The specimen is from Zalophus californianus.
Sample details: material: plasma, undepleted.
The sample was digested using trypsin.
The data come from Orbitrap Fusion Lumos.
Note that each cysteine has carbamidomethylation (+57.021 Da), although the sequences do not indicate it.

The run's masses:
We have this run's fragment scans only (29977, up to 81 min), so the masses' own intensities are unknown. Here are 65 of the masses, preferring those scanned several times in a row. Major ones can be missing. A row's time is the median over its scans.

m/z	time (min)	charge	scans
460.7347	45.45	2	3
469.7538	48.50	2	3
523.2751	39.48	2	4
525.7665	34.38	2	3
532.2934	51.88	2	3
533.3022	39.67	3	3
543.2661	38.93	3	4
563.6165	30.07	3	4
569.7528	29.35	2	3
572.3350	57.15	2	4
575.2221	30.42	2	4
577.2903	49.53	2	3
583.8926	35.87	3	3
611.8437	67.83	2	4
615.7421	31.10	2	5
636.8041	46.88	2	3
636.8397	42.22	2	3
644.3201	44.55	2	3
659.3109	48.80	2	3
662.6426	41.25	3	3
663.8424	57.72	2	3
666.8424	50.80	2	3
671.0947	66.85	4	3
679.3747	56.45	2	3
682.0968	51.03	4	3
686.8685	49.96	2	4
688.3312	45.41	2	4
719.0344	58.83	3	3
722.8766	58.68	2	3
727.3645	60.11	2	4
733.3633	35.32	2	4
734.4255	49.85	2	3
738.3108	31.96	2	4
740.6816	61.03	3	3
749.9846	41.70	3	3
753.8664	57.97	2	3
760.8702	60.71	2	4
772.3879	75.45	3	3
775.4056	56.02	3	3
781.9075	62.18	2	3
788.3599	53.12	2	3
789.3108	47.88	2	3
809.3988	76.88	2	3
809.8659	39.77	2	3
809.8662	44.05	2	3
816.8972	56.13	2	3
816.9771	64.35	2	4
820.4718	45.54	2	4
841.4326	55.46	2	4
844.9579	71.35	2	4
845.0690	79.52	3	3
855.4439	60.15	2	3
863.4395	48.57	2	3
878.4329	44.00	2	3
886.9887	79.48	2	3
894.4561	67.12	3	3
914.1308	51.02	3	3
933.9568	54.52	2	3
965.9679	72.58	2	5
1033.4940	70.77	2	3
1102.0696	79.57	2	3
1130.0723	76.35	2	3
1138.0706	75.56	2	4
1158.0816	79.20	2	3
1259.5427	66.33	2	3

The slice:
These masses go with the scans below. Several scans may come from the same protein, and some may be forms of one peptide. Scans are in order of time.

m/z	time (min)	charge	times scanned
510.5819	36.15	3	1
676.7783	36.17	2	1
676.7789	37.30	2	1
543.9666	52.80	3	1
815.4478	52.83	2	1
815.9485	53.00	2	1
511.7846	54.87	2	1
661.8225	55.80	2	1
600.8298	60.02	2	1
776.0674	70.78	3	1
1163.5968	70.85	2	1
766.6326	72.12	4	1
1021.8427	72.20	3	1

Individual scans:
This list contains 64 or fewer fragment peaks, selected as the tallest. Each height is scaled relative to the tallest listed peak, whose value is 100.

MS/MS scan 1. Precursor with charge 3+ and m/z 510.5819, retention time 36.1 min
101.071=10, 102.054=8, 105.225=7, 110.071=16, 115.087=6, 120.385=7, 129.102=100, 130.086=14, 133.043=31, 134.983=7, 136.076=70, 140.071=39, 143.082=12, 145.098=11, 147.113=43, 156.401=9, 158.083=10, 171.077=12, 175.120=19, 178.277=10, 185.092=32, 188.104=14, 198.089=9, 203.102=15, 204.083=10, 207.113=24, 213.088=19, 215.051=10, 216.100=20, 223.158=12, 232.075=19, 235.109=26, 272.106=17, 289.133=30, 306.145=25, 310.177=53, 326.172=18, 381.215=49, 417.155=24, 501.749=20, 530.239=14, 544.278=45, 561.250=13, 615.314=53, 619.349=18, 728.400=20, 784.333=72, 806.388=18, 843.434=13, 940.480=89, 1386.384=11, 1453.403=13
Best candidate: ETACKPDIAYAYK [very strong]
Labelled peaks: 147.113 [y1] | 310.177 [y2] | 381.215 [y3] | 544.278 [y4] | 615.314 [y5] | 728.400 [y6] | 843.434 [y7] | 940.480 [y8] | 129.102 [y1-H2O] | 130.086 [y1-NH3] | 213.088 [b2-H2O] | 784.333 [b7-H2O] | 102.054 [a1] | 203.102 [a2] | 204.083 [internal AC-CO] | 207.113 [internal AY-CO] | 232.075 [internal AC] | 235.109 [internal AY] | 289.133 [internal CK] | 306.145 [internal AYA] | 326.172 [internal PDI] | 133.043 [immonium C(cam)] | 136.076 [immonium Y]

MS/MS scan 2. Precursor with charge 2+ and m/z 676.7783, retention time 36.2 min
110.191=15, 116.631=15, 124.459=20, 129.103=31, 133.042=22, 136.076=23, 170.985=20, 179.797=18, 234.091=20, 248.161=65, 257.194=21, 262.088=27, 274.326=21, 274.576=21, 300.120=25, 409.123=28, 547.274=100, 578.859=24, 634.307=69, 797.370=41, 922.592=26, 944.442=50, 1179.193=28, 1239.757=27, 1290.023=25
Best candidate: CTM[Oxidation]FYSPSDTK [very strong]
Labelled peaks: 248.161 [y2] | 547.274 [y5] | 634.307 [y6] | 797.370 [y7] | 944.442 [y8] | 262.088 [b2] | 409.123 [b3] | 129.103 [y1-H2O] | 133.042 [a1] | 234.091 [a2] | 300.120 [internal PSD] | 136.076 [immonium Y]

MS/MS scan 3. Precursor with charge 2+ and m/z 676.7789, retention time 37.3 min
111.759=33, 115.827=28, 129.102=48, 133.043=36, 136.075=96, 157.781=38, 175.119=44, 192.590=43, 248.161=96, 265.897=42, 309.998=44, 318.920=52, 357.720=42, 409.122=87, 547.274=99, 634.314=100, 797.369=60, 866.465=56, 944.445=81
Same precursor as scan 2. Shared peaks include scan 2's b3, y2, y5, y7 and y8.
Best candidate: CTM[Oxidation]FYSPSDTK [very strong]
Labelled peaks: 248.161 [y2] | 547.274 [y5] | 797.369 [y7] | 944.445 [y8] | 409.122 [b3] | 129.102 [y1-H2O] | 133.043 [a1] | 136.075 [immonium Y]

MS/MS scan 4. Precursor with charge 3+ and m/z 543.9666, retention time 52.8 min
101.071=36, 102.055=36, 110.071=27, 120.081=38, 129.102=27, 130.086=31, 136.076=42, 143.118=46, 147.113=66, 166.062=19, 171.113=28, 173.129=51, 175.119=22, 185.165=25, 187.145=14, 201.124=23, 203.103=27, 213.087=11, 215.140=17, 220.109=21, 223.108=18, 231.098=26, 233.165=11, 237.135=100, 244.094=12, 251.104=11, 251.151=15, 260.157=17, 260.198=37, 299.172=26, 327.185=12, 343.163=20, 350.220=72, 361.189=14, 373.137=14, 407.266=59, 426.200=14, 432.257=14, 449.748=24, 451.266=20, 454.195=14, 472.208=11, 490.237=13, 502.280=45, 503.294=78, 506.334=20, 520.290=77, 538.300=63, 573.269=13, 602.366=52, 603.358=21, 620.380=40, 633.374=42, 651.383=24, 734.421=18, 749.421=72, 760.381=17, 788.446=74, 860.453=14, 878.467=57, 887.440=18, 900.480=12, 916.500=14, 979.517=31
Best candidate: VHITSITEENVFIK [very strong]
Labelled peaks: 147.113 [y1] | 260.198 [y2] | 407.266 [y3] | 506.334 [y4] | 620.380 [y5] | 749.421 [y6] | 878.467 [y7] | 979.517 [y8] | 237.135 [b2] | 350.220 [b3] | 451.266 [b4] | 538.300 [b5] | 651.383 [b6] | 129.102 [y1-H2O] | 130.086 [y1-NH3] | 603.358 [y5-NH3] | 860.453 [y7-H2O] | 520.290 [b5-H2O] | 633.374 [b6-H2O] | 734.421 [b7-H2O] | 173.129 [internal SI-CO] | 187.145 [internal IT-CO] | 201.124 [internal SI] | 203.103 [internal TE-CO] | 213.087 [internal TE-H2O] | 215.140 [internal IT] | 231.098 [internal TE] | 244.094 [internal EN] | 251.151 [internal HI] | 343.163 [internal ENV] | 361.189 [internal NVF] | 373.137 [internal EEN] | 472.208 [internal EENV] | 102.055 [immonium E] | 110.071 [immonium H] | 120.081 [immonium F]

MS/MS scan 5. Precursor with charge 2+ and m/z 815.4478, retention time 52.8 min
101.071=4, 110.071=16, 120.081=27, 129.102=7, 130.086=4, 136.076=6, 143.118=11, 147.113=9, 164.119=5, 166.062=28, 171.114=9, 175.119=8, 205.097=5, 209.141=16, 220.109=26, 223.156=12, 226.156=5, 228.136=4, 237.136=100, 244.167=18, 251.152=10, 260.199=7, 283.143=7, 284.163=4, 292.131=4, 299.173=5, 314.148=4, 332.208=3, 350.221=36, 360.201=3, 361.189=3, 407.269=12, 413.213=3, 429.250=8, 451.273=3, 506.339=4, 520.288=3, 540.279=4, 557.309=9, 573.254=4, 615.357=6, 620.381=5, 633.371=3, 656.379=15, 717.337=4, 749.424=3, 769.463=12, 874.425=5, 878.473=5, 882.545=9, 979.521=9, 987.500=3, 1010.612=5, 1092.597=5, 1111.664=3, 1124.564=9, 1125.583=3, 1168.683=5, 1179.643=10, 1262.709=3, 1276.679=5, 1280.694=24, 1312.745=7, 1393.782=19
Same neutral mass as scan 4, in a different charge state and at about the same time. Recurring here: scan 4's y1, y2, y3, y4, y5, y6, y7 and y8.
Best candidate: VHITSITEENVFIK [very strong]
Labelled peaks: 147.113 [y1] | 260.199 [y2] | 407.269 [y3] | 506.339 [y4] | 620.381 [y5] | 749.424 [y6] | 878.473 [y7] | 979.521 [y8] | 1092.597 [y9] | 1179.643 [y10] | 1280.694 [y11] | 1393.782 [y12] | 237.136 [b2] | 350.221 [b3] | 451.273 [b4] | 1124.564 [b10] | 129.102 [y1-H2O] | 130.086 [y1-NH3] | 332.208 [b3-H2O] | 520.288 [b5-H2O] | 633.371 [b6-H2O] | 209.141 [a2] | 223.156 [internal HI-CO] | 251.152 [internal HI] | 361.189 [internal NVF] | 110.071 [immonium H] | 120.081 [immonium F]

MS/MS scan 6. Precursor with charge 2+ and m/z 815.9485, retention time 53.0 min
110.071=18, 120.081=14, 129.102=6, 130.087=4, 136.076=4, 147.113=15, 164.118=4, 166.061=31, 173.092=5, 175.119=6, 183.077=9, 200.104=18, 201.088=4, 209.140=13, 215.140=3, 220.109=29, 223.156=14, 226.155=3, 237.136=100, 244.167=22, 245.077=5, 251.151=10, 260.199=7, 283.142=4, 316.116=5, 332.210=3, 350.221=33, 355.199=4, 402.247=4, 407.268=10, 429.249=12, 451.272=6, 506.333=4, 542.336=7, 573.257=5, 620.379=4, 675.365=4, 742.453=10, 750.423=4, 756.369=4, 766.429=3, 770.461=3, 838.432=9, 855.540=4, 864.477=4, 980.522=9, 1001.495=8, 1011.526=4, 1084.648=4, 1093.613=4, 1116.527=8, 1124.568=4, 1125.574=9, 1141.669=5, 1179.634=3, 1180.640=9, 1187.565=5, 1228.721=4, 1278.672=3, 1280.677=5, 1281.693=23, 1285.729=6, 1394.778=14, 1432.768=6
Best candidate: VHITSITEENVFIK selected as M+1 [very strong]
Labelled peaks: 147.113 [y1] | 260.199 [y2] | 407.268 [y3] | 506.333 [y4] | 620.379 [y5] | 1179.634 [y10] | 1280.677 [y11] | 237.136 [b2] | 350.221 [b3] | 451.272 [b4] | 1124.568 [b10] | 129.102 [y1-H2O] | 130.087 [y1-NH3] | 332.210 [b3-H2O] | 209.140 [a2] | 110.071 [immonium H] | 120.081 [immonium F] | 1125.574 [b10 isotope] | 1180.640 [y10 isotope]

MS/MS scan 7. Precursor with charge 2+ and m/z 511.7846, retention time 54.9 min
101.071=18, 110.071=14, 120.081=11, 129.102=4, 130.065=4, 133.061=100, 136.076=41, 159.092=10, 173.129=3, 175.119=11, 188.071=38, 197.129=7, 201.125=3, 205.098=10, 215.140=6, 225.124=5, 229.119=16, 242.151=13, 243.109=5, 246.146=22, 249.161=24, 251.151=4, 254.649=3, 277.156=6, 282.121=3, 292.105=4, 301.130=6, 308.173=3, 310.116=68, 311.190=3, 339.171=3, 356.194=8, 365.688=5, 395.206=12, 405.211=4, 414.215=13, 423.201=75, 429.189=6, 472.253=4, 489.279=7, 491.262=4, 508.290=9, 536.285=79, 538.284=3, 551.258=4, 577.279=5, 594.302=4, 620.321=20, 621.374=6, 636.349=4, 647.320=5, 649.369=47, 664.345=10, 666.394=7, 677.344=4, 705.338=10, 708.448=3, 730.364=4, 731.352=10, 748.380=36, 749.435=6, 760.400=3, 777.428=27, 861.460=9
Best candidate: DGHIILQLN [very strong]
Labelled peaks: 133.061 [y1] | 246.146 [y2] | 310.116 [b3] | 423.201 [b4] | 536.285 [b5] | 649.369 [b6] | 777.428 [b7] | 229.119 [y2-NH3] | 356.194 [y3-H2O] | 292.105 [b3-H2O] | 760.400 [b7-NH3] | 282.121 [a3] | 395.206 [a4] | 508.290 [a5] | 621.374 [a6] | 749.435 [a7] | 242.151 [internal LQ] | 251.151 [internal HI] | 308.173 [internal GHI] | 101.071 [immonium Q] | 110.071 [immonium H]

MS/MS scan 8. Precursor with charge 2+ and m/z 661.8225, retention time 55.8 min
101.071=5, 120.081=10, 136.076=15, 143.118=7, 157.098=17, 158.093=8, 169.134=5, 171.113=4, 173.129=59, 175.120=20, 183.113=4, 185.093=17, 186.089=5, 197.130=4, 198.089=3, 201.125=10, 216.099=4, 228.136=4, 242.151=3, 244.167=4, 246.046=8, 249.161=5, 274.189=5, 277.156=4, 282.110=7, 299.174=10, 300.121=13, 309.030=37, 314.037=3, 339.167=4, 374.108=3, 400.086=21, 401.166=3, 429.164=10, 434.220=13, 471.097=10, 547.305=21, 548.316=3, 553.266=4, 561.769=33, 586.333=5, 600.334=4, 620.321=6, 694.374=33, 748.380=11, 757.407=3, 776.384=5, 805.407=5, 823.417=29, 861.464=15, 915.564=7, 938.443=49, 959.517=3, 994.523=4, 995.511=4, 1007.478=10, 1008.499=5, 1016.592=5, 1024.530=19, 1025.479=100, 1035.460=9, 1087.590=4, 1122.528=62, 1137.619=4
Best candidate: SIPSDEFLCVR [very strong]
Labelled peaks: 175.120 [y1] | 274.189 [y2] | 434.220 [y3] | 547.305 [y4] | 694.374 [y5] | 823.417 [y6] | 938.443 [y7] | 1025.479 [y8] | 1122.528 [y9] | 561.769 [y9^2] | 201.125 [b2] | 158.093 [y1-NH3] | 805.407 [y6-H2O] | 183.113 [b2-H2O] | 173.129 [a2] | 157.098 [internal PS-CO] | 185.093 [internal PS] | 282.110 [internal PSD-H2O] | 300.121 [internal PSD] | 429.164 [internal PSDE] | 120.081 [immonium F]

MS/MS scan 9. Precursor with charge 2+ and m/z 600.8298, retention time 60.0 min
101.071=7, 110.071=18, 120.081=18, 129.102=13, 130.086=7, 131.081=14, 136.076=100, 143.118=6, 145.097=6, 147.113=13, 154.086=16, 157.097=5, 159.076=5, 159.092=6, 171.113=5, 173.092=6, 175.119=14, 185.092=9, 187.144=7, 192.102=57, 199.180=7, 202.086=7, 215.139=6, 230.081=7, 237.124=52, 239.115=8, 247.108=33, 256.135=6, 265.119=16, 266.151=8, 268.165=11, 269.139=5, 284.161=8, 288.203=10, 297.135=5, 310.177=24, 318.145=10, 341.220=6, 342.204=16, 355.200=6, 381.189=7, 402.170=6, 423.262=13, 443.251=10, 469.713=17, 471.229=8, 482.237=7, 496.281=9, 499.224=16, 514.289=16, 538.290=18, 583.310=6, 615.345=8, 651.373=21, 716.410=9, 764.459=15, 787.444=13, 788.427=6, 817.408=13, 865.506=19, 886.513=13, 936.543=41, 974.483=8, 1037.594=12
Best candidate: YTATLLDIYK [very strong]
Labelled peaks: 147.113 [y1] | 310.177 [y2] | 423.262 [y3] | 538.290 [y4] | 651.373 [y5] | 764.459 [y6] | 865.506 [y7] | 936.543 [y8] | 1037.594 [y9] | 265.119 [b2] | 129.102 [y1-H2O] | 130.086 [y1-NH3] | 247.108 [b2-H2O] | 318.145 [b3-H2O] | 237.124 [a2] | 145.097 [internal TA-CO] | 173.092 [internal TA] | 187.144 [internal TL-CO] | 215.139 [internal TL] | 342.204 [internal LLD] | 443.251 [internal TLLD] | 136.076 [immonium Y]

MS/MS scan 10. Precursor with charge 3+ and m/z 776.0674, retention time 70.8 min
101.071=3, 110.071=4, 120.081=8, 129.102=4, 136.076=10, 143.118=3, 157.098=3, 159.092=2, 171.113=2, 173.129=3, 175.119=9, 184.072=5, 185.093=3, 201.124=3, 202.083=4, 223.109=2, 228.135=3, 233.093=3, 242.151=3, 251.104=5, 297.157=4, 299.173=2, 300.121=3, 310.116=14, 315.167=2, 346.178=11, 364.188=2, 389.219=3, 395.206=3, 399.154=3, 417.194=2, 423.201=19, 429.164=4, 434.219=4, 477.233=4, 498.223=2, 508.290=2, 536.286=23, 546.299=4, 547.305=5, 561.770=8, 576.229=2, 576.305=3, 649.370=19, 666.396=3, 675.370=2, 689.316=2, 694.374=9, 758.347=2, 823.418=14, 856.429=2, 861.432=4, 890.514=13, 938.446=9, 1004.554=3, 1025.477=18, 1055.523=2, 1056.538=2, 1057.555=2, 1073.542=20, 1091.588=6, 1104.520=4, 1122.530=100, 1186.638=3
Relative to scan 8, the neutral mass is about 1003.55 Da heavier. Recurring here: that scan's y3, y4, y5, y6, y7, y8, y9 and y9^2.
Best candidate: DGHIILQLNSIPSDEFLCVR [very strong]
Labelled peaks: 175.119 [y1] | 434.219 [y3] | 547.305 [y4] | 694.374 [y5] | 823.418 [y6] | 938.446 [y7] | 1025.477 [y8] | 1122.530 [y9] | 561.770 [y9^2] | 310.116 [b3] | 423.201 [b4] | 536.286 [b5] | 649.370 [b6] | 389.219 [b7^2] | 890.514 [b8] | 1004.554 [b9] | 1091.588 [b10] | 546.299 [b10^2] | 417.194 [y3-NH3] | 1104.520 [y9-H2O] | 395.206 [a4] | 508.290 [a5] | 157.098 [internal PS-CO] | 173.129 [internal SI-CO] | 184.072 [internal NS-H2O] | 185.093 [internal PS] | 201.124 [internal SI] | 202.083 [internal NS] | 228.135 [internal LN] | 242.151 [internal LQ] | 297.157 [internal LNS-H2O] | 300.121 [internal PSD] | 315.167 [internal LNS] | 429.164 [internal PSDE] | 576.229 [internal PSDEF] | 689.316 [internal PSDEFL] | 101.071 [immonium Q] | 110.071 [immonium H] | 120.081 [immonium F]

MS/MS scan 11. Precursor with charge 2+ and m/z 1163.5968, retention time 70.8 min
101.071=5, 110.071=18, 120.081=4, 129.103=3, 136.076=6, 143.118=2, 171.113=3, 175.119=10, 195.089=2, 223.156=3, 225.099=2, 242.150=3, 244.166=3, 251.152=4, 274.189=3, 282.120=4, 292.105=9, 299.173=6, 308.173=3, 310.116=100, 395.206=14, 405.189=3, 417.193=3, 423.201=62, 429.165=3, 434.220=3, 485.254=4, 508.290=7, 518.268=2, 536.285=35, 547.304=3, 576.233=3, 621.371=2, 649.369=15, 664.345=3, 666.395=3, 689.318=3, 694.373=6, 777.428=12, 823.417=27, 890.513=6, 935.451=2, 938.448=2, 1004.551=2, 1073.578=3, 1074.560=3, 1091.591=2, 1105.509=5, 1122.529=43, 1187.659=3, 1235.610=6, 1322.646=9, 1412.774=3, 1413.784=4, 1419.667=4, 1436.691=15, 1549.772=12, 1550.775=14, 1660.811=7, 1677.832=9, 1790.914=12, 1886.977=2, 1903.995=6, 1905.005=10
The same neutral mass as scan 10, at another charge and at about the same time. Recurring here: that scan's b10, y1, y3, y4, y5, y6, y7 and y9.
Best candidate: DGHIILQLNSIPSDEFLCVR [very strong]
Labelled peaks: 175.119 [y1] | 274.189 [y2] | 434.220 [y3] | 547.304 [y4] | 694.373 [y5] | 823.417 [y6] | 938.448 [y7] | 1122.529 [y9] | 1235.610 [y10] | 1322.646 [y11] | 1436.691 [y12] | 1549.772 [y13] | 1677.832 [y14] | 1790.914 [y15] | 1903.995 [y16] | 310.116 [b3] | 423.201 [b4] | 536.285 [b5] | 649.369 [b6] | 777.428 [b7] | 890.513 [b8] | 1004.551 [b9] | 1091.591 [b10] | 417.193 [y3-NH3] | 1105.509 [y9-NH3] | 1419.667 [y12-NH3] | 1660.811 [y14-NH3] | 1886.977 [y16-NH3] | 292.105 [b3-H2O] | 405.189 [b4-H2O] | 1073.578 [b10-H2O] | 1074.560 [b10-NH3] | 282.120 [a3] | 395.206 [a4] | 508.290 [a5] | 621.371 [a6] | 195.089 [internal GH] | 223.156 [internal HI-CO] | 242.150 [internal LQ] | 251.152 [internal HI] | 308.173 [internal GHI] | 429.165 [internal PSDE] | 576.233 [internal PSDEF] | 689.318 [internal PSDEFL] | 101.071 [immonium Q] | 110.071 [immonium H] | 120.081 [immonium F] | 1550.775 [y13 isotope] | 1905.005 [y16 isotope]

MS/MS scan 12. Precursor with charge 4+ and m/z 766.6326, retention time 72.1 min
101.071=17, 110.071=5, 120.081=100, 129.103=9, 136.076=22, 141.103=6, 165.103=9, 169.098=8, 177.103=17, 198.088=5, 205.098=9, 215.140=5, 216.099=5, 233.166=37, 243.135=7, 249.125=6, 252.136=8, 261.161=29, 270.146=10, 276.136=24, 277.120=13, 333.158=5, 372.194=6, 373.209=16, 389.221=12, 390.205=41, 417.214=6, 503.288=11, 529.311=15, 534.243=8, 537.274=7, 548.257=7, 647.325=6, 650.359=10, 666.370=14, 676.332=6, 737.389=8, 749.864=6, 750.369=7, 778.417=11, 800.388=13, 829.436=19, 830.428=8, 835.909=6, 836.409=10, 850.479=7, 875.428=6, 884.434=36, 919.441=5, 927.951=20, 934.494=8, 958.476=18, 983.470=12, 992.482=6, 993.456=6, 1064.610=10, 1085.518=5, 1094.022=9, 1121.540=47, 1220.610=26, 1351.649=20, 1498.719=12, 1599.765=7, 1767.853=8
Best candidate: IFELFQVGFQSPATFMVYEYHRPEK [very strong]
Labelled peaks: 373.209 [y3] | 529.311 [y4] | 666.370 [y5] | 829.436 [y6] | 958.476 [y7] | 1121.540 [y8] | 1220.610 [y9] | 1351.649 [y10] | 676.332 [y10^2] | 1498.719 [y11] | 749.864 [y11^2] | 1599.765 [y12] | 800.388 [y12^2] | 835.909 [y13^2] | 1767.853 [y14] | 884.434 [y14^2] | 927.951 [y15^2] | 1094.022 [y18^2] | 261.161 [b2] | 390.205 [b3] | 503.288 [b4] | 650.359 [b5] | 778.417 [b6] | 129.103 [y1-H2O] | 875.428 [y14-H2O^2] | 919.441 [y15-NH3^2] | 983.470 [y16-NH3^2] | 1085.518 [y18-NH3^2] | 372.194 [b3-H2O] | 233.166 [a2] | 141.103 [internal PA-CO] | 169.098 [internal PA] | 177.103 [internal GF-CO] | 198.088 [internal QS-H2O] | 205.098 [internal GF] | 215.140 [internal EL-CO] | 216.099 [internal QS] | 243.135 [internal EL] | 249.125 [internal TF] | 252.136 [internal PAT-H2O] | 270.146 [internal PAT] | 276.136 [internal FQ] | 277.120 [internal FE] | 333.158 [internal GFQ] | 389.221 [internal LFQ] | 417.214 [internal PATF] | 537.274 [internal FELF] | 548.257 [internal PATFM] | 647.325 [internal PATFMV] | 101.071 [immonium Q] | 110.071 [immonium H] | 120.081 [immonium F] | 136.076 [immonium Y] | 750.369 [y11^2 isotope] | 836.409 [y13^2 isotope]

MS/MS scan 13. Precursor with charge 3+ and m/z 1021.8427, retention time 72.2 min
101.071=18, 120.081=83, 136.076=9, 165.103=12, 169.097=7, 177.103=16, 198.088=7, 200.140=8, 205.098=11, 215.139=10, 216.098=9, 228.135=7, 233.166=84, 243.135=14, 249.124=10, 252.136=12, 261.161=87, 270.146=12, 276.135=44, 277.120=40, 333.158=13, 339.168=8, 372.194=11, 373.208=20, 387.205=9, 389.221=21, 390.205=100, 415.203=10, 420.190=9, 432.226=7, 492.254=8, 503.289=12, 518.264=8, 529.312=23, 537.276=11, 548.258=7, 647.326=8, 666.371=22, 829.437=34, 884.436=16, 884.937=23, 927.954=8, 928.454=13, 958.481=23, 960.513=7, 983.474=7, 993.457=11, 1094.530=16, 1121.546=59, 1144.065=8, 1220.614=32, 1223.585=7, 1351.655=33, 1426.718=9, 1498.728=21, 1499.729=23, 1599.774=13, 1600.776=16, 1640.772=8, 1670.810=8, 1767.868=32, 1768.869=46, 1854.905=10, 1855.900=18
The same neutral mass as scan 12, at another charge and at about the same time. Shared peaks include that scan's y8, y9, y10, y11, y12, y14, y14^2 and y15^2.
Best candidate: IFELFQVGFQSPATFMVYEYHRPEK [very strong]
Labelled peaks: 373.208 [y3] | 529.312 [y4] | 666.371 [y5] | 829.437 [y6] | 958.481 [y7] | 1121.546 [y8] | 1220.614 [y9] | 1351.655 [y10] | 1498.728 [y11] | 1599.774 [y12] | 1670.810 [y13] | 1767.868 [y14] | 884.436 [y14^2] | 1854.905 [y15] | 927.954 [y15^2] | 261.161 [b2] | 390.205 [b3] | 503.289 [b4] | 983.474 [y16-NH3^2] | 372.194 [b3-H2O] | 233.166 [a2] | 169.097 [internal PA] | 177.103 [internal GF-CO] | 198.088 [internal QS-H2O] | 200.140 [internal QV-CO] | 205.098 [internal GF] | 215.139 [internal EL-CO] | 216.098 [internal QS] | 228.135 [internal QV] | 243.135 [internal EL] | 249.124 [internal TF] | 252.136 [internal PAT-H2O] | 270.146 [internal PAT] | 276.135 [internal FQ] | 277.120 [internal FE] | 333.158 [internal GFQ] | 389.221 [internal LFQ] | 420.190 [internal GFQS] | 432.226 [internal FQVG] | 518.264 [internal ELFQ] | 537.276 [internal FELF] | 548.258 [internal PATFM] | 647.326 [internal PATFMV] | 101.071 [immonium Q] | 120.081 [immonium F] | 136.076 [immonium Y] | 884.937 [y14^2 isotope] | 928.454 [y15^2 isotope] | 1499.729 [y11 isotope] | 1600.776 [y12 isotope] | 1768.869 [y14 isotope] | 1855.900 [y15 isotope]

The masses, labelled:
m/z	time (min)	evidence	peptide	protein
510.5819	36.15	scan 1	ETACKPDIAYAYK	Complement C5 (A0A6J2EZS2)
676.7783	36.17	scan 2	CTM[Oxidation]FYSPSDTK	Complement C5 (A0A6J2EZS2)
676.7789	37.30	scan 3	CTM[Oxidation]FYSPSDTK	Complement C5 (A0A6J2EZS2)
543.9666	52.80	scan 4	VHITSITEENVFIK	Complement C5 (A0A6J2EZS2)
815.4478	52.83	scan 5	VHITSITEENVFIK	Complement C5 (A0A6J2EZS2)
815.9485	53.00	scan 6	VHITSITEENVFIK selected as M+1	Complement C5 (A0A6J2EZS2)
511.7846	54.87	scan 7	DGHIILQLN	Complement C5 (A0A6J2EZS2)
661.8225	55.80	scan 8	SIPSDEFLCVR	Complement C5 (A0A6J2EZS2)
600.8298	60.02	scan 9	YTATLLDIYK	Complement C5 (A0A6J2EZS2)
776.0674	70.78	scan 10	DGHIILQLNSIPSDEFLCVR	Complement C5 (A0A6J2EZS2)
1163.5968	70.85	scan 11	DGHIILQLNSIPSDEFLCVR	Complement C5 (A0A6J2EZS2)
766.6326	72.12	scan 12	IFELFQVGFQSPATFMVYEYHRPEK	Complement C5 (A0A6J2EZS2)
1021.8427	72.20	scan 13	IFELFQVGFQSPATFMVYEYHRPEK	Complement C5 (A0A6J2EZS2)

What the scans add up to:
- Scans 1, 2, 3, 4, 5, 6, 7, 8, 9, 10, 11, 12 and 13: 8 peptides of Complement C5 (C5, A0A6J2EZS2). These scans cover residues 1457-1476, 1479-1503, 1505-1515 and 1550-1586 of its 1679 residues.